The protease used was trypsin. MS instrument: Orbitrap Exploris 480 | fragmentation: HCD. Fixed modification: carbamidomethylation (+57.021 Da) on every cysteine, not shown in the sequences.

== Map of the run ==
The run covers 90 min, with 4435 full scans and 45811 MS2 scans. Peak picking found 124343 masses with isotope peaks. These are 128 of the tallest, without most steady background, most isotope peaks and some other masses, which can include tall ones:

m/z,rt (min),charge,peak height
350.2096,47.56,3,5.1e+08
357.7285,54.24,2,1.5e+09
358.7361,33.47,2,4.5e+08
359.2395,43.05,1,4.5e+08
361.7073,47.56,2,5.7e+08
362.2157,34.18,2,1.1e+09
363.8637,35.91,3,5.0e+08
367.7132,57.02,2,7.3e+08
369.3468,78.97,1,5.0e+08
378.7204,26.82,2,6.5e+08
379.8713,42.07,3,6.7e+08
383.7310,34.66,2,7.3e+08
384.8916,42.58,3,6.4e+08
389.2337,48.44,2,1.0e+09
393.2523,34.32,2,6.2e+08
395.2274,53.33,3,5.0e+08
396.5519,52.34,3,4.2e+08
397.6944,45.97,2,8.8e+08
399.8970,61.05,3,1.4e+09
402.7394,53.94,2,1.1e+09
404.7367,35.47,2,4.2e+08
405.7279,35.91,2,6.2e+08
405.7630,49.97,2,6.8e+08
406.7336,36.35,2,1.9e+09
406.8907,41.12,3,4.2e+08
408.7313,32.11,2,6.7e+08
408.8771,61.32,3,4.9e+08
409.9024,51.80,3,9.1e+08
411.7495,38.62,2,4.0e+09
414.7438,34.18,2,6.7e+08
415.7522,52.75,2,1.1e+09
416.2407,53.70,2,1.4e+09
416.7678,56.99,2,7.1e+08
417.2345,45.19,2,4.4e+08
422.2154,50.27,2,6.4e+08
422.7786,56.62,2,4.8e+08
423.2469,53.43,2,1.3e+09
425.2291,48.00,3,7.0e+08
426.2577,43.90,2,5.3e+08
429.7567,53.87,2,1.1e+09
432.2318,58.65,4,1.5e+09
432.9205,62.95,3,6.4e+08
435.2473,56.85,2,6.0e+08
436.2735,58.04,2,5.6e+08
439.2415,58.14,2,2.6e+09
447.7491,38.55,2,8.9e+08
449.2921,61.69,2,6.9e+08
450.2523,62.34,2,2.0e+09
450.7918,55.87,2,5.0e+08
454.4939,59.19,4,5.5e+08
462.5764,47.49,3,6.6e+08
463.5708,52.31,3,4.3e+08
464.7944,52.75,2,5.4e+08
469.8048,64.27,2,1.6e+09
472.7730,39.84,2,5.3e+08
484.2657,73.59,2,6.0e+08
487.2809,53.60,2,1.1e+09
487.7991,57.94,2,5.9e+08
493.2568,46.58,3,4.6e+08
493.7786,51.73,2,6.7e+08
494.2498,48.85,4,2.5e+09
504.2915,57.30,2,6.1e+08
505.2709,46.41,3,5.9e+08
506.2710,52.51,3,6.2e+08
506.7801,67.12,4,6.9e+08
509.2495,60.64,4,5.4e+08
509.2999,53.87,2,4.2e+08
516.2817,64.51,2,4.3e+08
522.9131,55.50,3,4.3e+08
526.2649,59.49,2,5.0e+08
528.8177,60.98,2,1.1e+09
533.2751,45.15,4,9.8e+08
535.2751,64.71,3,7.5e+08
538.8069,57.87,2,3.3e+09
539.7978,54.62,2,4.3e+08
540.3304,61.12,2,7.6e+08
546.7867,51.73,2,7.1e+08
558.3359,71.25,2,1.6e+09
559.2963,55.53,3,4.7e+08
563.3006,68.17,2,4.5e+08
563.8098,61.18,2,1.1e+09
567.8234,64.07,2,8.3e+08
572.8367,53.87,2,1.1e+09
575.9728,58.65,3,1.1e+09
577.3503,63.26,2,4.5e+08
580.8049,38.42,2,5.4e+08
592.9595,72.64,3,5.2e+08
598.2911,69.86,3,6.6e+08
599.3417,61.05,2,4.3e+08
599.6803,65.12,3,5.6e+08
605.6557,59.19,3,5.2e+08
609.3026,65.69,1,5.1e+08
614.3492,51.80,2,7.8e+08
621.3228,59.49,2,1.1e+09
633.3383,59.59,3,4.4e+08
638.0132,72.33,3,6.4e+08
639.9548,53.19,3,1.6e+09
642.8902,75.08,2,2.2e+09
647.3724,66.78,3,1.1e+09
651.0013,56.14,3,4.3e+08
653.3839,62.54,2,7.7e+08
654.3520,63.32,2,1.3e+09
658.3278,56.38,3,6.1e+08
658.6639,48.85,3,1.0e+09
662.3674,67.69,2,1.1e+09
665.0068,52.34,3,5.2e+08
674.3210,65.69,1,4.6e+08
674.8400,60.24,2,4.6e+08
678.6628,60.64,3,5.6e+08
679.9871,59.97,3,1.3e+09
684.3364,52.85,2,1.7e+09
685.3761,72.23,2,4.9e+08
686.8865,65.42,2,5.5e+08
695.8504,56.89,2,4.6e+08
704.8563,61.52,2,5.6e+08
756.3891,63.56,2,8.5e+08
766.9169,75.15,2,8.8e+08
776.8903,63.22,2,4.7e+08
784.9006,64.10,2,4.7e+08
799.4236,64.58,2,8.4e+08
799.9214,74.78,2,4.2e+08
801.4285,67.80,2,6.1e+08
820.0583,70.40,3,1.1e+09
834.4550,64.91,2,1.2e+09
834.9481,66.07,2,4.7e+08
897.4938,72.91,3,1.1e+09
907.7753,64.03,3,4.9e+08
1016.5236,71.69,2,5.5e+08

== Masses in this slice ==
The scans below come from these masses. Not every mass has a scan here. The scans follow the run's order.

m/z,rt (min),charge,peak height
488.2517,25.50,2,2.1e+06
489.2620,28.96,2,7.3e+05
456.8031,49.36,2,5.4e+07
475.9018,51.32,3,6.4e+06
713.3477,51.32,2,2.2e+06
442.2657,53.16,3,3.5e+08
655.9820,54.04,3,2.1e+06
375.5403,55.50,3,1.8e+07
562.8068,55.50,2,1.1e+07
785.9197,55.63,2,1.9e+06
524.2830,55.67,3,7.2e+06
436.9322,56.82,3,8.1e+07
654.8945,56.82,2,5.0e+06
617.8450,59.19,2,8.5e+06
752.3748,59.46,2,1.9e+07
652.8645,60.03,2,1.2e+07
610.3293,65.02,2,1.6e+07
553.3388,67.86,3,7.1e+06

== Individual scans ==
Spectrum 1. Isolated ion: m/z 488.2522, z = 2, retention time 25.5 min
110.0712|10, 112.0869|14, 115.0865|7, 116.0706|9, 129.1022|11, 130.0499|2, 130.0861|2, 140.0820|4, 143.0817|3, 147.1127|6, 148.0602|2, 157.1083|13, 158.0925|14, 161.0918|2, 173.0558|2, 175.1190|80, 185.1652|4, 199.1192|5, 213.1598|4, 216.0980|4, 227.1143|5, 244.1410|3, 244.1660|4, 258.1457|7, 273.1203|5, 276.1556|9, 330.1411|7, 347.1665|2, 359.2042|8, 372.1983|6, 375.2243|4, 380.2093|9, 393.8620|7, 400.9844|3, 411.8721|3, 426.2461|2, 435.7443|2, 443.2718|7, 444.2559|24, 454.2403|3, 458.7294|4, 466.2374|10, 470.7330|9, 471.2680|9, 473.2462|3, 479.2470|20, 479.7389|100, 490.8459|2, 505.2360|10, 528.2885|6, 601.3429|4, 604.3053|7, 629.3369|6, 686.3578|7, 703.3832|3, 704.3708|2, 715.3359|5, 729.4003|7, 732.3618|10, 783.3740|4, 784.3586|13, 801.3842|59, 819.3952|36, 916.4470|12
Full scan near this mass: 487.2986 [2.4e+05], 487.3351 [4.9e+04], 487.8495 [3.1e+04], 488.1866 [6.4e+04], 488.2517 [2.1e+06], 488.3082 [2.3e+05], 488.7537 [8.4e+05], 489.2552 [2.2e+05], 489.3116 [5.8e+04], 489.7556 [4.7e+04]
Possible peptides:
#1 RSQVGTGDR - secure
Fragment assignments:
110.0712|10 unassigned, 112.0869|14 immonium R-NH3, 115.0865|7 unassigned, 116.0706|9 unassigned, 129.1022|11 unassigned, 130.0499|2 unassigned, 130.0861|2 unassigned, 140.0820|4 unassigned, 143.0817|3 unassigned, 147.1127|6 unassigned, 148.0602|2 unassigned, 157.1083|13 y1-H2O, 158.0925|14 y1-NH3, 161.0918|2 unassigned, 173.0558|2 internal-GD, 175.1190|80 y1, 185.1652|4 unassigned, 199.1192|5 unassigned, 213.1598|4 unassigned, 216.0980|4 y4-NH3²⁺, 227.1143|5 b2-NH3, 244.1410|3 b2, 244.1660|4 unassigned, 258.1457|7 internal-VGT, 273.1203|5 y2-NH3, 276.1556|9 unassigned, 330.1411|7 y3-NH3, 347.1665|2 y3, 359.2042|8 unassigned, 372.1983|6 b3, 375.2243|4 unassigned, 380.2093|9 unassigned, 393.8620|7 unassigned, 400.9844|3 unassigned, 411.8721|3 unassigned, 426.2461|2 unassigned, 435.7443|2 unassigned, 443.2718|7 a4, 444.2559|24 unassigned, 454.2403|3 b4-NH3, 458.7294|4 unassigned, 466.2374|10 unassigned, 470.7330|9 unassigned, 471.2680|9 b4, 473.2462|3 unassigned, 479.2470|20 precursor-H2O²⁺, 479.7389|100 precursor-NH3²⁺, 490.8459|2 unassigned, 505.2360|10 y5, 528.2885|6 b5, 601.3429|4 a6, 604.3053|7 y6, 629.3369|6 b6, 686.3578|7 b7, 703.3832|3 unassigned, 704.3708|2 unassigned, 715.3359|5 y7-NH3, 729.4003|7 unassigned, 732.3618|10 y7, 783.3740|4 b8-H2O, 784.3586|13 b8-NH3, 801.3842|59 b8, 819.3952|36 y8, 916.4470|12 unassigned

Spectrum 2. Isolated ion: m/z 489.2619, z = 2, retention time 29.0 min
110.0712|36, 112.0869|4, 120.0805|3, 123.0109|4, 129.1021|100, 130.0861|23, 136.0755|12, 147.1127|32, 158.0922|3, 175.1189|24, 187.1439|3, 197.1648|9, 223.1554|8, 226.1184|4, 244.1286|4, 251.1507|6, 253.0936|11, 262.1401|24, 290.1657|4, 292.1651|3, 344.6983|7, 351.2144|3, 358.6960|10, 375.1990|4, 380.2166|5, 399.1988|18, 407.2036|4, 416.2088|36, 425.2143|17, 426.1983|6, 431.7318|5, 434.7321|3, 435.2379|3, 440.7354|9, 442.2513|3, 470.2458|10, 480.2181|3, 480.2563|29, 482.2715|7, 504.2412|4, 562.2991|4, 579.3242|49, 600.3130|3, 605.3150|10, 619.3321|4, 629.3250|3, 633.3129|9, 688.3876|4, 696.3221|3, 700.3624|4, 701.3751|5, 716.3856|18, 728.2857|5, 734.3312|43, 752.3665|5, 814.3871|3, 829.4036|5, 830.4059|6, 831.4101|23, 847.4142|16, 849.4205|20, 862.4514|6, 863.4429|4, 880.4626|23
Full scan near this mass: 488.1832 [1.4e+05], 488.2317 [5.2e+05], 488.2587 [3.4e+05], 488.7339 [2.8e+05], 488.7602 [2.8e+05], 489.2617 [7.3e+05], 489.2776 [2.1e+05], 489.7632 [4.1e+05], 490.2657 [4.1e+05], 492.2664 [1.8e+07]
Possible peptides:
#1 PPRIDHDK - secure
Fragment assignments:
110.0712|36 immonium H, 112.0869|4 immonium R-NH3, 120.0805|3 unassigned, 123.0109|4 unassigned, 129.1021|100 y1-H2O, 130.0861|23 y1-NH3, 136.0755|12 unassigned, 147.1127|32 y1, 158.0922|3 unassigned, 175.1189|24 unassigned, 187.1439|3 unassigned, 197.1648|9 unassigned, 223.1554|8 unassigned, 226.1184|4 unassigned, 244.1286|4 y2-H2O, 251.1507|6 unassigned, 253.0936|11 internal-DH, 262.1401|24 y2, 290.1657|4 b5²⁺, 292.1651|3 unassigned, 344.6983|7 unassigned, 351.2144|3 b3, 358.6960|10 b6²⁺, 375.1990|4 unassigned, 380.2166|5 unassigned, 399.1988|18 y3, 407.2036|4 b7-H2O²⁺, 416.2088|36 b7²⁺, 425.2143|17 unassigned, 426.1983|6 unassigned, 431.7318|5 y7-H2O²⁺, 434.7321|3 unassigned, 435.2379|3 unassigned, 440.7354|9 y7²⁺, 442.2513|3 unassigned, 470.2458|10 unassigned, 480.2181|3 unassigned, 480.2563|29 precursor-H2O²⁺, 482.2715|7 internal-PRID, 504.2412|4 unassigned, 562.2991|4 b5-NH3, 579.3242|49 b5, 600.3130|3 unassigned, 605.3150|10 unassigned, 619.3321|4 internal-PRIDH, 629.3250|3 unassigned, 633.3129|9 unassigned, 688.3876|4 a6, 696.3221|3 unassigned, 700.3624|4 unassigned, 701.3751|5 unassigned, 716.3856|18 b6, 728.2857|5 unassigned, 734.3312|43 unassigned, 752.3665|5 unassigned, 814.3871|3 b7-NH3, 829.4036|5 unassigned, 830.4059|6 unassigned, 831.4101|23 b7, 847.4142|16 unassigned, 849.4205|20 unassigned, 862.4514|6 y7-H2O, 863.4429|4 y7-NH3, 880.4626|23 y7

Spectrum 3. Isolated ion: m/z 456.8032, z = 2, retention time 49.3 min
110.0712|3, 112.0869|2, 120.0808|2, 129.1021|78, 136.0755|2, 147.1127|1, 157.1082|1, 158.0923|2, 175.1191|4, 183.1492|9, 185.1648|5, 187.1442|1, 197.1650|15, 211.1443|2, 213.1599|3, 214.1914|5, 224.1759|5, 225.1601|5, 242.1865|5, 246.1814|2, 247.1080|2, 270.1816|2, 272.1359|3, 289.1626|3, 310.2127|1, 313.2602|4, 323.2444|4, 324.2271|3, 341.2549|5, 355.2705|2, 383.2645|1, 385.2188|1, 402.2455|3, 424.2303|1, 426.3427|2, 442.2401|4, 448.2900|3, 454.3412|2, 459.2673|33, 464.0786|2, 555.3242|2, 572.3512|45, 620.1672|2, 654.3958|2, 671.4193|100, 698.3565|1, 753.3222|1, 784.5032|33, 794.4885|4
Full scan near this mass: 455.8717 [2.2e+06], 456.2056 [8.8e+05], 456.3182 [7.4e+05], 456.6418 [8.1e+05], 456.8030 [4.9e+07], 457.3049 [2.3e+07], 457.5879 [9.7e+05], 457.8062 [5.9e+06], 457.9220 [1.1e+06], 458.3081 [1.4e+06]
Possible peptides:
#1 KIVIGLGGR - secure
Fragment assignments:
110.0712|3 unassigned, 112.0869|2 immonium R-NH3, 120.0808|2 unassigned, 129.1021|78 unassigned, 136.0755|2 unassigned, 147.1127|1 unassigned, 157.1082|1 y1-H2O, 158.0923|2 y1-NH3, 175.1191|4 y1, 183.1492|9 unassigned, 185.1648|5 internal-IV-CO, 187.1442|1 unassigned, 197.1650|15 unassigned, 211.1443|2 unassigned, 213.1599|3 internal-IV, 214.1914|5 a2, 224.1759|5 b2-H2O, 225.1601|5 b2-NH3, 242.1865|5 b2, 246.1814|2 unassigned, 247.1080|2 unassigned, 270.1816|2 internal-VIG, 272.1359|3 y3-NH3, 289.1626|3 y3, 310.2127|1 unassigned, 313.2602|4 a3, 323.2444|4 b3-H2O, 324.2271|3 b3-NH3, 341.2549|5 b3, 355.2705|2 unassigned, 383.2645|1 internal-IVIG, 385.2188|1 y4-NH3, 402.2455|3 y4, 424.2303|1 unassigned, 426.3427|2 a4, 442.2401|4 y5-NH3, 448.2900|3 precursor-NH3²⁺, 454.3412|2 b4, 459.2673|33 y5, 464.0786|2 unassigned, 555.3242|2 y6-NH3, 572.3512|45 y6, 620.1672|2 unassigned, 654.3958|2 y7-NH3, 671.4193|100 y7, 698.3565|1 unassigned, 753.3222|1 unassigned, 784.5032|33 y8, 794.4885|4 unassigned

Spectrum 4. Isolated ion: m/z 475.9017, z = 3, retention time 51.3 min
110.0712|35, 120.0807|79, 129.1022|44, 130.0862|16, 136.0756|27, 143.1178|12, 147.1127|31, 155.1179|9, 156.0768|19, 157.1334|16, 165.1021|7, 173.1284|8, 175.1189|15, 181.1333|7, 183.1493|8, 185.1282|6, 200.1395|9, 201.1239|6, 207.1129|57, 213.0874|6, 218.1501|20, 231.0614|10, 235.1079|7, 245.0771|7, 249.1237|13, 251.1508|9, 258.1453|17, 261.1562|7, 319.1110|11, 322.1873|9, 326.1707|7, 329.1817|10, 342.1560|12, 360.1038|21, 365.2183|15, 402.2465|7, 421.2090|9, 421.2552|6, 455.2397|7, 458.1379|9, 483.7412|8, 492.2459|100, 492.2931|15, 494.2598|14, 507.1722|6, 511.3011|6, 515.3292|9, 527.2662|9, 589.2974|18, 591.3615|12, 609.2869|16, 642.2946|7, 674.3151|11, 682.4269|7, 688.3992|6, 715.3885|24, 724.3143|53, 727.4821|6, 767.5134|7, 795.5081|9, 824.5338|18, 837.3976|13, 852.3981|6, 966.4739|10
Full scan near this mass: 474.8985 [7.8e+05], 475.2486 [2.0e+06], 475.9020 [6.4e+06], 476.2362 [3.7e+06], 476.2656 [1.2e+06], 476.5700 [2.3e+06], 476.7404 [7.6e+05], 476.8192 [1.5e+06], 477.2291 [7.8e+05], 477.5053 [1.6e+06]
Possible peptides:
#1 KEYAPLDDEFAK - secure
Fragment assignments:
110.0712|35 unassigned, 120.0807|79 immonium F, 129.1022|44 y1-H2O, 130.0862|16 y1-NH3, 136.0756|27 immonium Y, 143.1178|12 unassigned, 147.1127|31 y1, 155.1179|9 unassigned, 156.0768|19 unassigned, 157.1334|16 unassigned, 165.1021|7 unassigned, 173.1284|8 unassigned, 175.1189|15 unassigned, 181.1333|7 unassigned, 183.1493|8 unassigned, 185.1282|6 unassigned, 200.1395|9 y2-H2O, 201.1239|6 y2-NH3, 207.1129|57 internal-YA-CO, 213.0874|6 unassigned, 218.1501|20 y2, 231.0614|10 internal-DD, 235.1079|7 internal-YA, 245.0771|7 internal-DE, 249.1237|13 unassigned, 251.1508|9 unassigned, 258.1453|17 b2, 261.1562|7 unassigned, 319.1110|11 unassigned, 322.1873|9 unassigned, 326.1707|7 internal-PLD, 329.1817|10 unassigned, 342.1560|12 unassigned, 360.1038|21 internal-DDE, 365.2183|15 y3, 402.2465|7 unassigned, 421.2090|9 b3, 421.2552|6 unassigned, 455.2397|7 unassigned, 458.1379|9 unassigned, 483.7412|8 unassigned, 492.2459|100 b4, 492.2931|15 unassigned, 494.2598|14 y4, 507.1722|6 internal-DDEF, 511.3011|6 unassigned, 515.3292|9 unassigned, 527.2662|9 unassigned, 589.2974|18 b5, 591.3615|12 unassigned, 609.2869|16 y5, 642.2946|7 unassigned, 674.3151|11 unassigned, 682.4269|7 unassigned, 688.3992|6 unassigned, 715.3885|24 unassigned, 724.3143|53 y6, 727.4821|6 unassigned, 767.5134|7 unassigned, 795.5081|9 unassigned, 824.5338|18 unassigned, 837.3976|13 y7, 852.3981|6 unassigned, 966.4739|10 unassigned

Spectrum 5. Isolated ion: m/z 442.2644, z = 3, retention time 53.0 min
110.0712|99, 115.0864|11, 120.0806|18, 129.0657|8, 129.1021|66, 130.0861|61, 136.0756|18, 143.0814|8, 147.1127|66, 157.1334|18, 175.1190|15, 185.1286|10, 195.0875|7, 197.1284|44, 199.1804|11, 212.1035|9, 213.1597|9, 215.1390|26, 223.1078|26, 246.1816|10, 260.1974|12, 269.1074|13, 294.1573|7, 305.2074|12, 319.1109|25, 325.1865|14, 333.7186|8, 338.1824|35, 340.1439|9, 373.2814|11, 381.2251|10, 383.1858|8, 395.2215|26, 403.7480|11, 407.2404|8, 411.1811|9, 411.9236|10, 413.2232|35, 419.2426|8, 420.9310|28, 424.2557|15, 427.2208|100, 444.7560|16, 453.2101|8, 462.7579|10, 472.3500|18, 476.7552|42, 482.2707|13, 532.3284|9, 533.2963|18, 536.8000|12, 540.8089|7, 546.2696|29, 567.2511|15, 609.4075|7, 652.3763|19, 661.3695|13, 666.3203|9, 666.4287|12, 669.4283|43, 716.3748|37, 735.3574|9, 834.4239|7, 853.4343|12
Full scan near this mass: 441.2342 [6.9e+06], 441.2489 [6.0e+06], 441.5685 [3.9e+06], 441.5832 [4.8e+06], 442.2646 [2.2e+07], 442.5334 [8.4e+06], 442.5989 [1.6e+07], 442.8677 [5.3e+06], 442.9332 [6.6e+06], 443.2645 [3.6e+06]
Possible peptides:
#1 M(ox)RLELGHVLIK - secure
Fragment assignments:
110.0712|99 immonium H, 115.0864|11 unassigned, 120.0806|18 unassigned, 129.0657|8 unassigned, 129.1021|66 y1-H2O, 130.0861|61 y1-NH3, 136.0756|18 unassigned, 143.0814|8 unassigned, 147.1127|66 y1, 157.1334|18 unassigned, 175.1190|15 unassigned, 185.1286|10 unassigned, 195.0875|7 internal-GH, 197.1284|44 unassigned, 199.1804|11 unassigned, 212.1035|9 unassigned, 213.1597|9 internal-VL, 215.1390|26 unassigned, 223.1078|26 unassigned, 246.1816|10 unassigned, 260.1974|12 y2, 269.1074|13 unassigned, 294.1573|7 internal-GHV, 305.2074|12 y5²⁺, 319.1109|25 unassigned, 325.1865|14 unassigned, 333.7186|8 y6²⁺, 338.1824|35 unassigned, 340.1439|9 unassigned, 373.2814|11 y3, 381.2251|10 unassigned, 383.1858|8 unassigned, 395.2215|26 unassigned, 403.7480|11 unassigned, 407.2404|8 internal-LGHV, 411.1811|9 unassigned, 411.9236|10 unassigned, 413.2232|35 unassigned, 419.2426|8 unassigned, 420.9310|28 precursor-CH4SO³⁺, 424.2557|15 unassigned, 427.2208|100 b7²⁺, 444.7560|16 unassigned, 453.2101|8 unassigned, 462.7579|10 unassigned, 472.3500|18 y4, 476.7552|42 b8²⁺, 482.2707|13 b4-CH4SO, 532.3284|9 unassigned, 533.2963|18 b9²⁺, 536.8000|12 unassigned, 540.8089|7 unassigned, 546.2696|29 b4, 567.2511|15 unassigned, 609.4075|7 y5, 652.3763|19 b6-CH4SO, 661.3695|13 unassigned, 666.3203|9 unassigned, 666.4287|12 y6, 669.4283|43 unassigned, 716.3748|37 b6, 735.3574|9 unassigned, 834.4239|7 unassigned, 853.4343|12 b7

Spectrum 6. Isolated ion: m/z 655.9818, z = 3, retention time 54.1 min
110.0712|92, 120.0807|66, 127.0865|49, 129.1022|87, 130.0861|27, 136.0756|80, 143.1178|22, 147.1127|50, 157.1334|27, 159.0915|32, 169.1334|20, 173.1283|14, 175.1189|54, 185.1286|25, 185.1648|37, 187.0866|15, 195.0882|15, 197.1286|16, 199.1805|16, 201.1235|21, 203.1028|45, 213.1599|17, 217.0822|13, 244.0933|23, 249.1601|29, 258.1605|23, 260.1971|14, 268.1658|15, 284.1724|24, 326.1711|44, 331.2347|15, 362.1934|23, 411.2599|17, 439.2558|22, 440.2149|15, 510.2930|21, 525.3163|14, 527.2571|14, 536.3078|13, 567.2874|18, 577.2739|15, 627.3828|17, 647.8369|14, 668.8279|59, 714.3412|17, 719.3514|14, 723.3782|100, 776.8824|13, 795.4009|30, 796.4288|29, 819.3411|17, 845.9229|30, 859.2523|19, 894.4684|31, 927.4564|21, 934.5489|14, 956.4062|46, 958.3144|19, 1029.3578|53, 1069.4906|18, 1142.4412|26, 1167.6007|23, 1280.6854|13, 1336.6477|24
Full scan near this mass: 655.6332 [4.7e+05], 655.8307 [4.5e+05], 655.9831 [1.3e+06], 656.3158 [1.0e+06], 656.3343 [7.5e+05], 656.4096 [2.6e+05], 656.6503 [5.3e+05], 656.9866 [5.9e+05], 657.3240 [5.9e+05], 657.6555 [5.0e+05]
Possible peptides:
#1 VWDQTPGLIHEDEAAER - probable
Fragment assignments:
110.0712|92 immonium H, 120.0807|66 unassigned, 127.0865|49 unassigned, 129.1022|87 unassigned, 130.0861|27 unassigned, 136.0756|80 unassigned, 143.1178|22 unassigned, 147.1127|50 unassigned, 157.1334|27 unassigned, 159.0915|32 immonium W, 169.1334|20 unassigned, 173.1283|14 unassigned, 175.1189|54 y1, 185.1286|25 unassigned, 185.1648|37 unassigned, 187.0866|15 unassigned, 195.0882|15 unassigned, 197.1286|16 unassigned, 199.1805|16 unassigned, 201.1235|21 unassigned, 203.1028|45 unassigned, 213.1599|17 unassigned, 217.0822|13 unassigned, 244.0933|23 unassigned, 249.1601|29 unassigned, 258.1605|23 a2, 260.1971|14 unassigned, 268.1658|15 internal-PGL, 284.1724|24 unassigned, 326.1711|44 unassigned, 331.2347|15 unassigned, 362.1934|23 unassigned, 411.2599|17 unassigned, 439.2558|22 unassigned, 440.2149|15 unassigned, 510.2930|21 unassigned, 525.3163|14 unassigned, 527.2571|14 unassigned, 536.3078|13 unassigned, 567.2874|18 unassigned, 577.2739|15 unassigned, 627.3828|17 unassigned, 647.8369|14 unassigned, 668.8279|59 y12²⁺, 714.3412|17 unassigned, 719.3514|14 y13²⁺, 723.3782|100 unassigned, 776.8824|13 unassigned, 795.4009|30 unassigned, 796.4288|29 unassigned, 819.3411|17 y7, 845.9229|30 unassigned, 859.2523|19 unassigned, 894.4684|31 unassigned, 927.4564|21 unassigned, 934.5489|14 unassigned, 956.4062|46 y8, 958.3144|19 unassigned, 1029.3578|53 unassigned, 1069.4906|18 y9, 1142.4412|26 unassigned, 1167.6007|23 unassigned, 1280.6854|13 unassigned, 1336.6477|24 y12

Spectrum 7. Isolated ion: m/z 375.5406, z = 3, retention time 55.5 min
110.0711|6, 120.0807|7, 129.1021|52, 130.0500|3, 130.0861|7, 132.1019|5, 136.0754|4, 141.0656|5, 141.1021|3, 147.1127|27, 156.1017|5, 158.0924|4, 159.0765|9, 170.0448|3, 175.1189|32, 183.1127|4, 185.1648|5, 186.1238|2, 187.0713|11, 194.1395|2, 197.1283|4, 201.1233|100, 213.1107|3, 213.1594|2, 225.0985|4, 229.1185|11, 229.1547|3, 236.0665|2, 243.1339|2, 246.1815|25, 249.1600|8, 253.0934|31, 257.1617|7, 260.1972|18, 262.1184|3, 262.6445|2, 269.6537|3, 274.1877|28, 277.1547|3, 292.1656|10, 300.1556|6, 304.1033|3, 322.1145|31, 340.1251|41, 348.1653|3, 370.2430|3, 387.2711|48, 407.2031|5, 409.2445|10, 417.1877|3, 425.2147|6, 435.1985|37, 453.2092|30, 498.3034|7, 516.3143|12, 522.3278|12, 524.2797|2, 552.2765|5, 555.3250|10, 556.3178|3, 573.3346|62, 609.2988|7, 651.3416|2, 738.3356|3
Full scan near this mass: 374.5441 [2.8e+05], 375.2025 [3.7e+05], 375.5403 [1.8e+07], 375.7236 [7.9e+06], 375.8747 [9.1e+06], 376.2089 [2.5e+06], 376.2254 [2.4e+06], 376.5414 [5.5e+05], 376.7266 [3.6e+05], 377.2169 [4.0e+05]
Possible peptides:
#1 DHSLVGELVR - secure
Fragment assignments:
110.0711|6 immonium H, 120.0807|7 unassigned, 129.1021|52 unassigned, 130.0500|3 unassigned, 130.0861|7 unassigned, 132.1019|5 unassigned, 136.0754|4 unassigned, 141.0656|5 unassigned, 141.1021|3 unassigned, 147.1127|27 unassigned, 156.1017|5 unassigned, 158.0924|4 y1-NH3, 159.0765|9 internal-GE-CO, 170.0448|3 unassigned, 175.1189|32 y1, 183.1127|4 internal-SL-H2O, 185.1648|5 internal-LV-CO, 186.1238|2 unassigned, 187.0713|11 internal-GE, 194.1395|2 y3²⁺, 197.1283|4 unassigned, 201.1233|100 internal-SL, 213.1107|3 unassigned, 213.1594|2 internal-LV, 225.0985|4 a2, 229.1185|11 unassigned, 229.1547|3 unassigned, 236.0665|2 unassigned, 243.1339|2 internal-EL, 246.1815|25 unassigned, 249.1600|8 unassigned, 253.0934|31 b2, 257.1617|7 y2-NH3, 260.1972|18 unassigned, 262.1184|3 unassigned, 262.6445|2 unassigned, 269.6537|3 unassigned, 274.1877|28 y2, 277.1547|3 unassigned, 292.1656|10 unassigned, 300.1556|6 internal-GEL, 304.1033|3 unassigned, 322.1145|31 b3-H2O, 340.1251|41 b3, 348.1653|3 unassigned, 370.2430|3 y3-NH3, 387.2711|48 y3, 407.2031|5 unassigned, 409.2445|10 unassigned, 417.1877|3 unassigned, 425.2147|6 a4, 435.1985|37 b4-H2O, 453.2092|30 b4, 498.3034|7 y4-H2O, 516.3143|12 y4, 522.3278|12 unassigned, 524.2797|2 a5, 552.2765|5 b5, 555.3250|10 y5-H2O, 556.3178|3 unassigned, 573.3346|62 y5, 609.2988|7 b6, 651.3416|2 unassigned, 738.3356|3 b7

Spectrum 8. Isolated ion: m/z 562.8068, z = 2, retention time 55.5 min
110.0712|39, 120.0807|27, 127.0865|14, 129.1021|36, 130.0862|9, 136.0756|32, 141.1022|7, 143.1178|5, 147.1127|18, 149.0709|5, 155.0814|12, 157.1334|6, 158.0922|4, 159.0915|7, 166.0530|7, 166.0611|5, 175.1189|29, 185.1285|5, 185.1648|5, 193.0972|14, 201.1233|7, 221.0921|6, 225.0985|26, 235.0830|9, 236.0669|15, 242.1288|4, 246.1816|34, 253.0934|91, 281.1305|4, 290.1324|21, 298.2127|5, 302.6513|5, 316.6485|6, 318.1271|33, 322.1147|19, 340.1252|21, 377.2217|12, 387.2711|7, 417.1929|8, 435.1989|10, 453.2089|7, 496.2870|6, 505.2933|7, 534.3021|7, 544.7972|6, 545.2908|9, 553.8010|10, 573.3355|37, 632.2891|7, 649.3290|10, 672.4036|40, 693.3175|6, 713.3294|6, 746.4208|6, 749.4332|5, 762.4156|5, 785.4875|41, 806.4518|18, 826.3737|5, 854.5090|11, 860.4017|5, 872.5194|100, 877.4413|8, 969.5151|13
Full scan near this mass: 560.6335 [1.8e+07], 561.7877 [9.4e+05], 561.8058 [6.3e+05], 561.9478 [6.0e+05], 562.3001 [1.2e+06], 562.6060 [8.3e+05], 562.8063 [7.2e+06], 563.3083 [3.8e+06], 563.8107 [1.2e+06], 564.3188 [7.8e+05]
Same neutral mass as scan 7, in a different charge state and at about the same time. The peaks in common include scan 7's b2, b3, b4, y1, y3 and y5.
Possible peptides:
#1 DHSLVGELVR - secure
Fragment assignments:
110.0712|39 immonium H, 120.0807|27 unassigned, 127.0865|14 unassigned, 129.1021|36 unassigned, 130.0862|9 unassigned, 136.0756|32 unassigned, 141.1022|7 unassigned, 143.1178|5 unassigned, 147.1127|18 unassigned, 149.0709|5 unassigned, 155.0814|12 unassigned, 157.1334|6 unassigned, 158.0922|4 y1-NH3, 159.0915|7 unassigned, 166.0530|7 unassigned, 166.0611|5 unassigned, 175.1189|29 y1, 185.1285|5 unassigned, 185.1648|5 unassigned, 193.0972|14 unassigned, 201.1233|7 internal-SL, 221.0921|6 unassigned, 225.0985|26 a2, 235.0830|9 b2-H2O, 236.0669|15 unassigned, 242.1288|4 unassigned, 246.1816|34 unassigned, 253.0934|91 b2, 281.1305|4 unassigned, 290.1324|21 unassigned, 298.2127|5 unassigned, 302.6513|5 unassigned, 316.6485|6 unassigned, 318.1271|33 unassigned, 322.1147|19 b3-H2O, 340.1252|21 b3, 377.2217|12 unassigned, 387.2711|7 y3, 417.1929|8 unassigned, 435.1989|10 b4-H2O, 453.2089|7 b4, 496.2870|6 y9-H2O²⁺, 505.2933|7 y9²⁺, 534.3021|7 unassigned, 544.7972|6 unassigned, 545.2908|9 unassigned, 553.8010|10 precursor-H2O²⁺, 573.3355|37 y5, 632.2891|7 unassigned, 649.3290|10 unassigned, 672.4036|40 y6, 693.3175|6 unassigned, 713.3294|6 unassigned, 746.4208|6 unassigned, 749.4332|5 unassigned, 762.4156|5 unassigned, 785.4875|41 y7, 806.4518|18 unassigned, 826.3737|5 unassigned, 854.5090|11 y8-H2O, 860.4017|5 unassigned, 872.5194|100 y8, 877.4413|8 unassigned, 969.5151|13 unassigned

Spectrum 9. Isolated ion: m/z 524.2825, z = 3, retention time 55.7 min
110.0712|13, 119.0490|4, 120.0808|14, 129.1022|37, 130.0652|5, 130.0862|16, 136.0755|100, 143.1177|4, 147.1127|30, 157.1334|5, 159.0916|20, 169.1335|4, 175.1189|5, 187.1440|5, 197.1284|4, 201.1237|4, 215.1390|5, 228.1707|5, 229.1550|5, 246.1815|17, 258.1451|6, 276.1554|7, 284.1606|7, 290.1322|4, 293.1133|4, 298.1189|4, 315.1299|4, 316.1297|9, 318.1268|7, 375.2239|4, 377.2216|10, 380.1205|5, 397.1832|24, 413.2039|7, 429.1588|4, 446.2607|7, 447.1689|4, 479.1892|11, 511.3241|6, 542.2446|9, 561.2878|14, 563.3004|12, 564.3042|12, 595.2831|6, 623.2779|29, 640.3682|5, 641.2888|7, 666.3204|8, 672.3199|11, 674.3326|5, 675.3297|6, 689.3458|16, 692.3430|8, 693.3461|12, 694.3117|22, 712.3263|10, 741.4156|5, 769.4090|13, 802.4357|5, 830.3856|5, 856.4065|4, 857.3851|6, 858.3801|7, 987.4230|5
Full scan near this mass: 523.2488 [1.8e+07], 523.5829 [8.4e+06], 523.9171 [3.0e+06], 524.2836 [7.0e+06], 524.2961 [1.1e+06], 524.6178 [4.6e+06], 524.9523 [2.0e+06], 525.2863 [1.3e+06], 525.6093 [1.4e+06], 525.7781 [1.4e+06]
Possible peptides:
#1 KVPSVEEIQDAVEK - secure
Fragment assignments:
110.0712|13 unassigned, 119.0490|4 unassigned, 120.0808|14 unassigned, 129.1022|37 y1-H2O, 130.0652|5 unassigned, 130.0862|16 y1-NH3, 136.0755|100 unassigned, 143.1177|4 unassigned, 147.1127|30 y1, 157.1334|5 unassigned, 159.0916|20 unassigned, 169.1335|4 unassigned, 175.1189|5 unassigned, 187.1440|5 unassigned, 197.1284|4 unassigned, 201.1237|4 unassigned, 215.1390|5 unassigned, 228.1707|5 b2, 229.1550|5 unassigned, 246.1815|17 unassigned, 258.1451|6 y2-H2O, 276.1554|7 y2, 284.1606|7 internal-VPS, 290.1322|4 unassigned, 293.1133|4 unassigned, 298.1189|4 unassigned, 315.1299|4 internal-QDA, 316.1297|9 unassigned, 318.1268|7 unassigned, 375.2239|4 y3, 377.2216|10 unassigned, 380.1205|5 unassigned, 397.1832|24 unassigned, 413.2039|7 internal-PSVE, 429.1588|4 unassigned, 446.2607|7 y4, 447.1689|4 unassigned, 479.1892|11 unassigned, 511.3241|6 b5, 542.2446|9 internal-PSVEE, 561.2878|14 y5, 563.3004|12 unassigned, 564.3042|12 unassigned, 595.2831|6 unassigned, 623.2779|29 unassigned, 640.3682|5 b6, 641.2888|7 unassigned, 666.3204|8 unassigned, 672.3199|11 y6-NH3, 674.3326|5 unassigned, 675.3297|6 unassigned, 689.3458|16 y6, 692.3430|8 unassigned, 693.3461|12 unassigned, 694.3117|22 unassigned, 712.3263|10 unassigned, 741.4156|5 a7, 769.4090|13 b7, 802.4357|5 y7, 830.3856|5 unassigned, 856.4065|4 unassigned, 857.3851|6 unassigned, 858.3801|7 unassigned, 987.4230|5 unassigned
Apparently also in the isolation window: EERPEAYEWMVK (3+), giving y2 246.1815, y3 377.2216, y4 563.3004, b5 641.2888, y5 692.3430, b6 712.3263

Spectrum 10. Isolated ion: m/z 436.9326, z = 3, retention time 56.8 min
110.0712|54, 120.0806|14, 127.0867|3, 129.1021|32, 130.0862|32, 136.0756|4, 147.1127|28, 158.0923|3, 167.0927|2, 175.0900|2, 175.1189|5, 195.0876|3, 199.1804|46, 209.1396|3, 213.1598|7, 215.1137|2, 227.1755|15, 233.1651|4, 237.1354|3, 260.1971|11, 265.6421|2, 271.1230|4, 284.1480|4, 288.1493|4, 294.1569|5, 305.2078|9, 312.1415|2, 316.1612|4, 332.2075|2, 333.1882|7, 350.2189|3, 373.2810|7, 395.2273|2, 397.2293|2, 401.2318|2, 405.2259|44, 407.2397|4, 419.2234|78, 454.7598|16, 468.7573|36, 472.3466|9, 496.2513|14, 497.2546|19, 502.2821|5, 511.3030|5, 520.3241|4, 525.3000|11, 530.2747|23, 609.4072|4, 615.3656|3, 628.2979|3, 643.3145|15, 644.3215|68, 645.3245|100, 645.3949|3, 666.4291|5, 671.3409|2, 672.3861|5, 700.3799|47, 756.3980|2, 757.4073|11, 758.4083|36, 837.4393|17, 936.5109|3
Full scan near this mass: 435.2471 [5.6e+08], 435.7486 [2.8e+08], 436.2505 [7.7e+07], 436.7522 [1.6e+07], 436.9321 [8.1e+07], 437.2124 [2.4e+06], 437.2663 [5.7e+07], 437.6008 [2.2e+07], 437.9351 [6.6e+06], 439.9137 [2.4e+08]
Compared with scan 5, the neutral mass is about 16.00 Da lighter. The peaks in common include that scan's y1, y2, y3, y4, y5, y5²⁺ and y6. Moved by the same mass, divided by the ion's charge: scan 5's b4 to 530.2747, b6 to 700.3799, b7 to 837.4393, b7²⁺ to 419.2234, b8²⁺ to 468.7573.
Possible peptides:
#1 MRLELGHVLIK - secure
Fragment assignments:
110.0712|54 immonium H, 120.0806|14 unassigned, 127.0867|3 unassigned, 129.1021|32 y1-H2O, 130.0862|32 y1-NH3, 136.0756|4 unassigned, 147.1127|28 y1, 158.0923|3 unassigned, 167.0927|2 internal-GH-CO, 175.0900|2 unassigned, 175.1189|5 unassigned, 195.0876|3 internal-GH, 199.1804|46 internal-LI-CO, 209.1396|3 internal-HV-CO, 213.1598|7 internal-VL, 215.1137|2 unassigned, 227.1755|15 internal-LI, 233.1651|4 unassigned, 237.1354|3 internal-HV, 260.1971|11 y2, 265.6421|2 b4²⁺, 271.1230|4 b2-NH3, 284.1480|4 unassigned, 288.1493|4 b2, 294.1569|5 internal-GHV, 305.2078|9 y5²⁺, 312.1415|2 unassigned, 316.1612|4 unassigned, 332.2075|2 unassigned, 333.1882|7 unassigned, 350.2189|3 internal-HVL, 373.2810|7 y3, 395.2273|2 unassigned, 397.2293|2 unassigned, 401.2318|2 b3, 405.2259|44 unassigned, 407.2397|4 internal-LGHV, 419.2234|78 b7²⁺, 454.7598|16 unassigned, 468.7573|36 b8²⁺, 472.3466|9 y4, 496.2513|14 unassigned, 497.2546|19 unassigned, 502.2821|5 a4, 511.3030|5 unassigned, 520.3241|4 unassigned, 525.3000|11 b9²⁺, 530.2747|23 b4, 609.4072|4 y5, 615.3656|3 unassigned, 628.2979|3 unassigned, 643.3145|15 unassigned, 644.3215|68 unassigned, 645.3245|100 unassigned, 645.3949|3 unassigned, 666.4291|5 y6, 671.3409|2 unassigned, 672.3861|5 a6, 700.3799|47 b6, 756.3980|2 unassigned, 757.4073|11 unassigned, 758.4083|36 unassigned, 837.4393|17 b7, 936.5109|3 b8

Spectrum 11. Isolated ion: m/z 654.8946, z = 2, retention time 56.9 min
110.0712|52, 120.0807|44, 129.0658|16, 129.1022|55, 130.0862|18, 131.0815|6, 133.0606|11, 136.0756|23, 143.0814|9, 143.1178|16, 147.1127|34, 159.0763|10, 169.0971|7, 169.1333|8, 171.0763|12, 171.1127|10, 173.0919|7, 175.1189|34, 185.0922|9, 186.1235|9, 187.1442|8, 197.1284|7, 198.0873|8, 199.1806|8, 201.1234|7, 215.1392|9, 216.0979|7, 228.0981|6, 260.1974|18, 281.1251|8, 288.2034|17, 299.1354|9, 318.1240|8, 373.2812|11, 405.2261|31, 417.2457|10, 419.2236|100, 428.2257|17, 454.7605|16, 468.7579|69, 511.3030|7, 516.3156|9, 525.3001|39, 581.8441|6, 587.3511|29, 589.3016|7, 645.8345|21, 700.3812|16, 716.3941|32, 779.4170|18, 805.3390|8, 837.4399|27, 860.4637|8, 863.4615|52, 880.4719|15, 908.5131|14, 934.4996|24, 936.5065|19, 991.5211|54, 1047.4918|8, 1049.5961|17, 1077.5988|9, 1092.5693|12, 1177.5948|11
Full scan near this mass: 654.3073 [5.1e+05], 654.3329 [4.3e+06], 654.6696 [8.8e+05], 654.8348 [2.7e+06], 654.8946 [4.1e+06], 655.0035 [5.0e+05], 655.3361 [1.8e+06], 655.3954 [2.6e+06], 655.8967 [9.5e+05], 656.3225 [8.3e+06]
Same neutral mass as scan 10, in a different charge state and at about the same time. Recurring here: that scan's b7, b7²⁺, b8, b8²⁺, b9²⁺, y1, y2 and y3.
Possible peptides:
#1 MRLELGHVLIK - probable
Fragment assignments:
110.0712|52 immonium H, 120.0807|44 unassigned, 129.0658|16 unassigned, 129.1022|55 y1-H2O, 130.0862|18 y1-NH3, 131.0815|6 unassigned, 133.0606|11 unassigned, 136.0756|23 unassigned, 143.0814|9 unassigned, 143.1178|16 unassigned, 147.1127|34 y1, 159.0763|10 unassigned, 169.0971|7 unassigned, 169.1333|8 unassigned, 171.0763|12 unassigned, 171.1127|10 unassigned, 173.0919|7 unassigned, 175.1189|34 unassigned, 185.0922|9 unassigned, 186.1235|9 unassigned, 187.1442|8 unassigned, 197.1284|7 unassigned, 198.0873|8 unassigned, 199.1806|8 unassigned, 201.1234|7 unassigned, 215.1392|9 unassigned, 216.0979|7 unassigned, 228.0981|6 unassigned, 260.1974|18 y2, 281.1251|8 unassigned, 288.2034|17 unassigned, 299.1354|9 unassigned, 318.1240|8 unassigned, 373.2812|11 y3, 405.2261|31 unassigned, 417.2457|10 unassigned, 419.2236|100 b7²⁺, 428.2257|17 unassigned, 454.7605|16 unassigned, 468.7579|69 b8²⁺, 511.3030|7 unassigned, 516.3156|9 unassigned, 525.3001|39 b9²⁺, 581.8441|6 b10²⁺, 587.3511|29 unassigned, 589.3016|7 unassigned, 645.8345|21 unassigned, 700.3812|16 b6, 716.3941|32 unassigned, 779.4170|18 unassigned, 805.3390|8 unassigned, 837.4399|27 b7, 860.4637|8 unassigned, 863.4615|52 unassigned, 880.4719|15 unassigned, 908.5131|14 a8, 934.4996|24 unassigned, 936.5065|19 b8, 991.5211|54 unassigned, 1047.4918|8 unassigned, 1049.5961|17 b9, 1077.5988|9 unassigned, 1092.5693|12 unassigned, 1177.5948|11 unassigned

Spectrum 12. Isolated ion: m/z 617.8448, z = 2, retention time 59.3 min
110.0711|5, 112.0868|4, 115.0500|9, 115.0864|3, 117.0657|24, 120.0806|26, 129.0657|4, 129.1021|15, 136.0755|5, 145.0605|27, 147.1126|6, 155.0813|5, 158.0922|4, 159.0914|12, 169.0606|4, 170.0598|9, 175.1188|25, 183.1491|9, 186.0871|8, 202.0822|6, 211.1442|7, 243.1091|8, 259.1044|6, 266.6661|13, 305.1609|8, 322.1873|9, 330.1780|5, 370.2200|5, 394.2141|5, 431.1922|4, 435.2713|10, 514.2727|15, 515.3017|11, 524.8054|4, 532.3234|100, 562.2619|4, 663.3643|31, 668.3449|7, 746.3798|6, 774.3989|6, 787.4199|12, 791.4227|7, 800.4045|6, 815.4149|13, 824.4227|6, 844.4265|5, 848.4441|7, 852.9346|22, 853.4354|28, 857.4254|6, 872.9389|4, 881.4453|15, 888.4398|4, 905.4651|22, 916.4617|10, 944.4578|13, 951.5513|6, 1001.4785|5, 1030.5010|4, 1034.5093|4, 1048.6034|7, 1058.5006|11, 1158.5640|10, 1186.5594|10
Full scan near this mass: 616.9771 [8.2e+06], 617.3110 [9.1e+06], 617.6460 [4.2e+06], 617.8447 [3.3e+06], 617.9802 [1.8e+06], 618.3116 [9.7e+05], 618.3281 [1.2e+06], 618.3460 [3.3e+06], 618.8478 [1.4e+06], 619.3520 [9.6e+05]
Possible peptides:
#1 WPSFVTEIKK - uncertain
Fragment assignments:
110.0711|5 unassigned, 112.0868|4 unassigned, 115.0500|9 unassigned, 115.0864|3 unassigned, 117.0657|24 unassigned, 120.0806|26 immonium F, 129.0657|4 unassigned, 129.1021|15 y1-H2O, 136.0755|5 unassigned, 145.0605|27 unassigned, 147.1126|6 y1, 155.0813|5 unassigned, 158.0922|4 unassigned, 159.0914|12 immonium W, 169.0606|4 unassigned, 170.0598|9 unassigned, 175.1188|25 unassigned, 183.1491|9 unassigned, 186.0871|8 unassigned, 202.0822|6 unassigned, 211.1442|7 unassigned, 243.1091|8 unassigned, 259.1044|6 unassigned, 266.6661|13 unassigned, 305.1609|8 unassigned, 322.1873|9 unassigned, 330.1780|5 unassigned, 370.2200|5 unassigned, 394.2141|5 unassigned, 431.1922|4 unassigned, 435.2713|10 unassigned, 514.2727|15 unassigned, 515.3017|11 unassigned, 524.8054|4 y9²⁺, 532.3234|100 unassigned, 562.2619|4 unassigned, 663.3643|31 unassigned, 668.3449|7 unassigned, 746.3798|6 unassigned, 774.3989|6 unassigned, 787.4199|12 unassigned, 791.4227|7 unassigned, 800.4045|6 unassigned, 815.4149|13 unassigned, 824.4227|6 unassigned, 844.4265|5 unassigned, 848.4441|7 unassigned, 852.9346|22 unassigned, 853.4354|28 unassigned, 857.4254|6 unassigned, 872.9389|4 unassigned, 881.4453|15 unassigned, 888.4398|4 unassigned, 905.4651|22 unassigned, 916.4617|10 unassigned, 944.4578|13 unassigned, 951.5513|6 y8, 1001.4785|5 unassigned, 1030.5010|4 unassigned, 1034.5093|4 unassigned, 1048.6034|7 y9, 1058.5006|11 unassigned, 1158.5640|10 unassigned, 1186.5594|10 unassigned

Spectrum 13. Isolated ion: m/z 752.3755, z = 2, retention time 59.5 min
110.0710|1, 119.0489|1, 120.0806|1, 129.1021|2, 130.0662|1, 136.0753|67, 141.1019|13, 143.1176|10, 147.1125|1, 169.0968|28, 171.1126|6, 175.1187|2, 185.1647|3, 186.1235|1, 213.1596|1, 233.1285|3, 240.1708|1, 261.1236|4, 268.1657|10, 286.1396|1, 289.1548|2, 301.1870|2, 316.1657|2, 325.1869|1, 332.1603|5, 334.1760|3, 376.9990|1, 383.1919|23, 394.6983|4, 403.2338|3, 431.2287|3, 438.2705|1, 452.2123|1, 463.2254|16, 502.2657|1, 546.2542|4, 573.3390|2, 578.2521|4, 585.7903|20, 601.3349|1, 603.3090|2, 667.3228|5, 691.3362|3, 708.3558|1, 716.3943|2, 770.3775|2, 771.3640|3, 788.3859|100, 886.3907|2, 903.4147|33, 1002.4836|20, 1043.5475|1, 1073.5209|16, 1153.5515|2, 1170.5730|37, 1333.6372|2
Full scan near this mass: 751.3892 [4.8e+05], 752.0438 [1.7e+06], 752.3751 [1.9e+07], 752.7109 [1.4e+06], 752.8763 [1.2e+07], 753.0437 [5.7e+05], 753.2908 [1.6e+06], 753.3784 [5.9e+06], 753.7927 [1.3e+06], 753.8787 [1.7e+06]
Possible peptides:
#1 GIYPAVDPLDSNSR - secure
Fragment assignments:
110.0710|1 unassigned, 119.0489|1 unassigned, 120.0806|1 unassigned, 129.1021|2 unassigned, 130.0662|1 unassigned, 136.0753|67 immonium Y, 141.1019|13 internal-PA-CO, 143.1176|10 a2, 147.1125|1 unassigned, 169.0968|28 internal-PA, 171.1126|6 b2, 175.1187|2 y1, 185.1647|3 unassigned, 186.1235|1 unassigned, 213.1596|1 unassigned, 233.1285|3 internal-YP-CO, 240.1708|1 unassigned, 261.1236|4 internal-YP, 268.1657|10 internal-PAV, 286.1396|1 internal-AVD, 289.1548|2 unassigned, 301.1870|2 unassigned, 316.1657|2 b3-H2O, 325.1869|1 unassigned, 332.1603|5 internal-YPA, 334.1760|3 b3, 376.9990|1 unassigned, 383.1919|23 internal-PAVD, 394.6983|4 y7²⁺, 403.2338|3 a4, 431.2287|3 b4, 438.2705|1 unassigned, 452.2123|1 y8²⁺, 463.2254|16 y4, 502.2657|1 b5, 546.2542|4 unassigned, 573.3390|2 a6, 578.2521|4 y5, 585.7903|20 y11²⁺, 601.3349|1 b6, 603.3090|2 unassigned, 667.3228|5 y12²⁺, 691.3362|3 y6, 708.3558|1 unassigned, 716.3943|2 unassigned, 770.3775|2 y7-H2O, 771.3640|3 y7-NH3, 788.3859|100 y7, 886.3907|2 y8-NH3, 903.4147|33 y8, 1002.4836|20 y9, 1043.5475|1 unassigned, 1073.5209|16 y10, 1153.5515|2 y11-NH3, 1170.5730|37 y11, 1333.6372|2 y12

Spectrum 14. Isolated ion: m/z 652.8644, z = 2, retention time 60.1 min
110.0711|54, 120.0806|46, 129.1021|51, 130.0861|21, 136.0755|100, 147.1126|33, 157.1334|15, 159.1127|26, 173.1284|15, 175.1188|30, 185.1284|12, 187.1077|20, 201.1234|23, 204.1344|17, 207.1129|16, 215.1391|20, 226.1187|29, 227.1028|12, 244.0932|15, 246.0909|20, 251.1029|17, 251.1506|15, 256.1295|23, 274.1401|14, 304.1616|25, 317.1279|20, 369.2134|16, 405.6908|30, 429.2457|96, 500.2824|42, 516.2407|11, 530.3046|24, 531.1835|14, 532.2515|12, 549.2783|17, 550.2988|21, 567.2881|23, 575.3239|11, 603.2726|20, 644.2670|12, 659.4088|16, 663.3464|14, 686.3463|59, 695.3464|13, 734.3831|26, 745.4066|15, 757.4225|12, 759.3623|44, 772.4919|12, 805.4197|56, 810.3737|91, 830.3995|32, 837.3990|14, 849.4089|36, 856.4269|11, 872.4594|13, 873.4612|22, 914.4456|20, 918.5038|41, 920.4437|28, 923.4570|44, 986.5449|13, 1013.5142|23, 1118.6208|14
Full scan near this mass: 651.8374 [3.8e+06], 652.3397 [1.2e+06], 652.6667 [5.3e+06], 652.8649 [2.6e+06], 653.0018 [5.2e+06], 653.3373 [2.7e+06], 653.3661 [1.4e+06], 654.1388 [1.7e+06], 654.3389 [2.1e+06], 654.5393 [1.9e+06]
Possible peptides:
#1 SVSIIAAYPEVR - secure
Fragment assignments:
110.0711|54 unassigned, 120.0806|46 unassigned, 129.1021|51 unassigned, 130.0861|21 unassigned, 136.0755|100 immonium Y, 147.1126|33 unassigned, 157.1334|15 unassigned, 159.1127|26 a2, 173.1284|15 unassigned, 175.1188|30 y1, 185.1284|12 unassigned, 187.1077|20 b2, 201.1234|23 unassigned, 204.1344|17 unassigned, 207.1129|16 unassigned, 215.1391|20 unassigned, 226.1187|29 unassigned, 227.1028|12 unassigned, 244.0932|15 unassigned, 246.0909|20 unassigned, 251.1029|17 unassigned, 251.1506|15 unassigned, 256.1295|23 b3-H2O, 274.1401|14 b3, 304.1616|25 unassigned, 317.1279|20 unassigned, 369.2134|16 b4-H2O, 405.6908|30 unassigned, 429.2457|96 unassigned, 500.2824|42 y4, 516.2407|11 unassigned, 530.3046|24 unassigned, 531.1835|14 unassigned, 532.2515|12 unassigned, 549.2783|17 unassigned, 550.2988|21 unassigned, 567.2881|23 unassigned, 575.3239|11 unassigned, 603.2726|20 unassigned, 644.2670|12 unassigned, 659.4088|16 unassigned, 663.3464|14 y5, 686.3463|59 unassigned, 695.3464|13 unassigned, 734.3831|26 y6, 745.4066|15 unassigned, 757.4225|12 unassigned, 759.3623|44 unassigned, 772.4919|12 unassigned, 805.4197|56 y7, 810.3737|91 unassigned, 830.3995|32 unassigned, 837.3990|14 unassigned, 849.4089|36 unassigned, 856.4269|11 unassigned, 872.4594|13 unassigned, 873.4612|22 unassigned, 914.4456|20 unassigned, 918.5038|41 y8, 920.4437|28 unassigned, 923.4570|44 unassigned, 986.5449|13 unassigned, 1013.5142|23 unassigned, 1118.6208|14 y10

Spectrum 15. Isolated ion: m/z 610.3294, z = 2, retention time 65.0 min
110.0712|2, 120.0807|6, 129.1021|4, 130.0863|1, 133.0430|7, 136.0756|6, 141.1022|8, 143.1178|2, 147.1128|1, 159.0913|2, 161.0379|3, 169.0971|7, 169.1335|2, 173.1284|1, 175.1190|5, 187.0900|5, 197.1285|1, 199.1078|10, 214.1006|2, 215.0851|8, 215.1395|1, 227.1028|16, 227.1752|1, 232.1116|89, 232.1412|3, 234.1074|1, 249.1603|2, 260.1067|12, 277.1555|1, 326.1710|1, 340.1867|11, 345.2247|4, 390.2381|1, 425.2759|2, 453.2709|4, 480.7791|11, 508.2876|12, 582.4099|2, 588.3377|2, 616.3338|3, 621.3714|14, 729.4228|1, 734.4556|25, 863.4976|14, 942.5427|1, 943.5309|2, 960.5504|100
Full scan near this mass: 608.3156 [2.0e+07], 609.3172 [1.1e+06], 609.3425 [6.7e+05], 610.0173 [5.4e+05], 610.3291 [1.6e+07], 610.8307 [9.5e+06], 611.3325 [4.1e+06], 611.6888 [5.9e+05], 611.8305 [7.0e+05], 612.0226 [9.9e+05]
Possible peptides:
#1 CVPELLYIGR - secure
Fragment assignments:
110.0712|2 unassigned, 120.0807|6 unassigned, 129.1021|4 unassigned, 130.0863|1 unassigned, 133.0430|7 a1, 136.0756|6 immonium Y, 141.1022|8 unassigned, 143.1178|2 unassigned, 147.1128|1 unassigned, 159.0913|2 unassigned, 161.0379|3 unassigned, 169.0971|7 unassigned, 169.1335|2 internal-VP-CO, 173.1284|1 unassigned, 175.1190|5 y1, 187.0900|5 unassigned, 197.1285|1 internal-VP, 199.1078|10 internal-PE-CO, 214.1006|2 unassigned, 215.0851|8 unassigned, 215.1395|1 unassigned, 227.1028|16 internal-PE, 227.1752|1 internal-LL, 232.1116|89 a2, 232.1412|3 y2, 234.1074|1 unassigned, 249.1603|2 internal-LY-CO, 260.1067|12 b2, 277.1555|1 internal-LY, 326.1710|1 internal-VPE, 340.1867|11 internal-PEL, 345.2247|4 y3, 390.2381|1 internal-LLY, 425.2759|2 unassigned, 453.2709|4 internal-PELL, 480.7791|11 y8²⁺, 508.2876|12 y4, 582.4099|2 unassigned, 588.3377|2 unassigned, 616.3338|3 internal-PELLY, 621.3714|14 y5, 729.4228|1 internal-PELLYI, 734.4556|25 y6, 863.4976|14 y7, 942.5427|1 y8-H2O, 943.5309|2 y8-NH3, 960.5504|100 y8

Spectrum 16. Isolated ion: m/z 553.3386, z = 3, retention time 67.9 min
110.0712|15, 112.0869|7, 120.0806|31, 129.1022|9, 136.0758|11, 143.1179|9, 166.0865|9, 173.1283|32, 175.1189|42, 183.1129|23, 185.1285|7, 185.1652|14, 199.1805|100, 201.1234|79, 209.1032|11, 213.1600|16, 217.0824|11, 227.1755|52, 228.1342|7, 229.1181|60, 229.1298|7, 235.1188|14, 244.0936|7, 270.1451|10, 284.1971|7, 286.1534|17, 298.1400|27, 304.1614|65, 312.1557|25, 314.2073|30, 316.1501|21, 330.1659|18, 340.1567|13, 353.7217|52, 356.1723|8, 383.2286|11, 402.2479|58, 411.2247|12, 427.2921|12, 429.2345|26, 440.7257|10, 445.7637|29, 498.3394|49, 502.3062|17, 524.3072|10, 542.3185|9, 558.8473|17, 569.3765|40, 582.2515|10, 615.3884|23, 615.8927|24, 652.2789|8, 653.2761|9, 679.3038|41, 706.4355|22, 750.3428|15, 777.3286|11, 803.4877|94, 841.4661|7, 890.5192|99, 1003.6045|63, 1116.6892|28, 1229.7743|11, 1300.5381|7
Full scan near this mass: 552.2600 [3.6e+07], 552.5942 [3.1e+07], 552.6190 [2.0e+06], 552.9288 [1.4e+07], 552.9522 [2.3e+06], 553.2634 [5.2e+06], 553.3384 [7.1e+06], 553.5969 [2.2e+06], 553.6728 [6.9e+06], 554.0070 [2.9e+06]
Possible peptides:
#1 IDTVLLISPHAPLLR - secure
Fragment assignments:
110.0712|15 immonium H, 112.0869|7 immonium R-NH3, 120.0806|31 unassigned, 129.1022|9 unassigned, 136.0758|11 unassigned, 143.1179|9 unassigned, 166.0865|9 unassigned, 173.1283|32 unassigned, 175.1189|42 y1, 183.1129|23 unassigned, 185.1285|7 unassigned, 185.1652|14 internal-VL-CO, 199.1805|100 internal-LL-CO, 201.1234|79 a2, 209.1032|11 internal-HA, 213.1600|16 internal-VL, 217.0824|11 internal-DT, 227.1755|52 internal-LL, 228.1342|7 unassigned, 229.1181|60 b2, 229.1298|7 unassigned, 235.1188|14 internal-PH, 244.0936|7 unassigned, 270.1451|10 unassigned, 284.1971|7 unassigned, 286.1534|17 unassigned, 298.1400|27 internal-DTV-H2O, 304.1614|65 unassigned, 312.1557|25 b3-H2O, 314.2073|30 internal-TVL, 316.1501|21 internal-DTV, 330.1659|18 b3, 340.1567|13 unassigned, 353.7217|52 y6²⁺, 356.1723|8 unassigned, 383.2286|11 unassigned, 402.2479|58 y7²⁺, 411.2247|12 b4-H2O, 427.2921|12 internal-TVLL, 429.2345|26 b4, 440.7257|10 unassigned, 445.7637|29 y8²⁺, 498.3394|49 y4, 502.3062|17 y9²⁺, 524.3072|10 b5-H2O, 542.3185|9 b5, 558.8473|17 y10²⁺, 569.3765|40 y5, 582.2515|10 unassigned, 615.3884|23 y11²⁺, 615.8927|24 y11²⁺ iso1, 652.2789|8 unassigned, 653.2761|9 unassigned, 679.3038|41 unassigned, 706.4355|22 y6, 750.3428|15 unassigned, 777.3286|11 unassigned, 803.4877|94 y7, 841.4661|7 unassigned, 890.5192|99 y8, 1003.6045|63 y9, 1116.6892|28 y10, 1229.7743|11 y11, 1300.5381|7 unassigned

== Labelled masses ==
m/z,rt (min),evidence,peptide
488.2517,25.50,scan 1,RSQVGTGDR
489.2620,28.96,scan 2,PPRIDHDK
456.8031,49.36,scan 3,KIVIGLGGR
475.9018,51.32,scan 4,KEYAPLDDEFAK
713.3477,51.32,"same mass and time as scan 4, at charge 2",KEYAPLDDEFAK
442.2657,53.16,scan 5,M(ox)RLELGHVLIK
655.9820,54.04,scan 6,VWDQTPGLIHEDEAAER
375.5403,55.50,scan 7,DHSLVGELVR
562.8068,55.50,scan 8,DHSLVGELVR
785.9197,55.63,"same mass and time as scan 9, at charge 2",KVPSVEEIQDAVEK
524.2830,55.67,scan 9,KVPSVEEIQDAVEK
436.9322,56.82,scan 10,MRLELGHVLIK
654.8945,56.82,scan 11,MRLELGHVLIK
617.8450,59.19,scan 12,WPSFVTEIKK (uncertain)
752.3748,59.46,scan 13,GIYPAVDPLDSNSR
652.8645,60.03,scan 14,SVSIIAAYPEVR
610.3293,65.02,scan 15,CVPELLYIGR
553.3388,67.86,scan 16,IDTVLLISPHAPLLR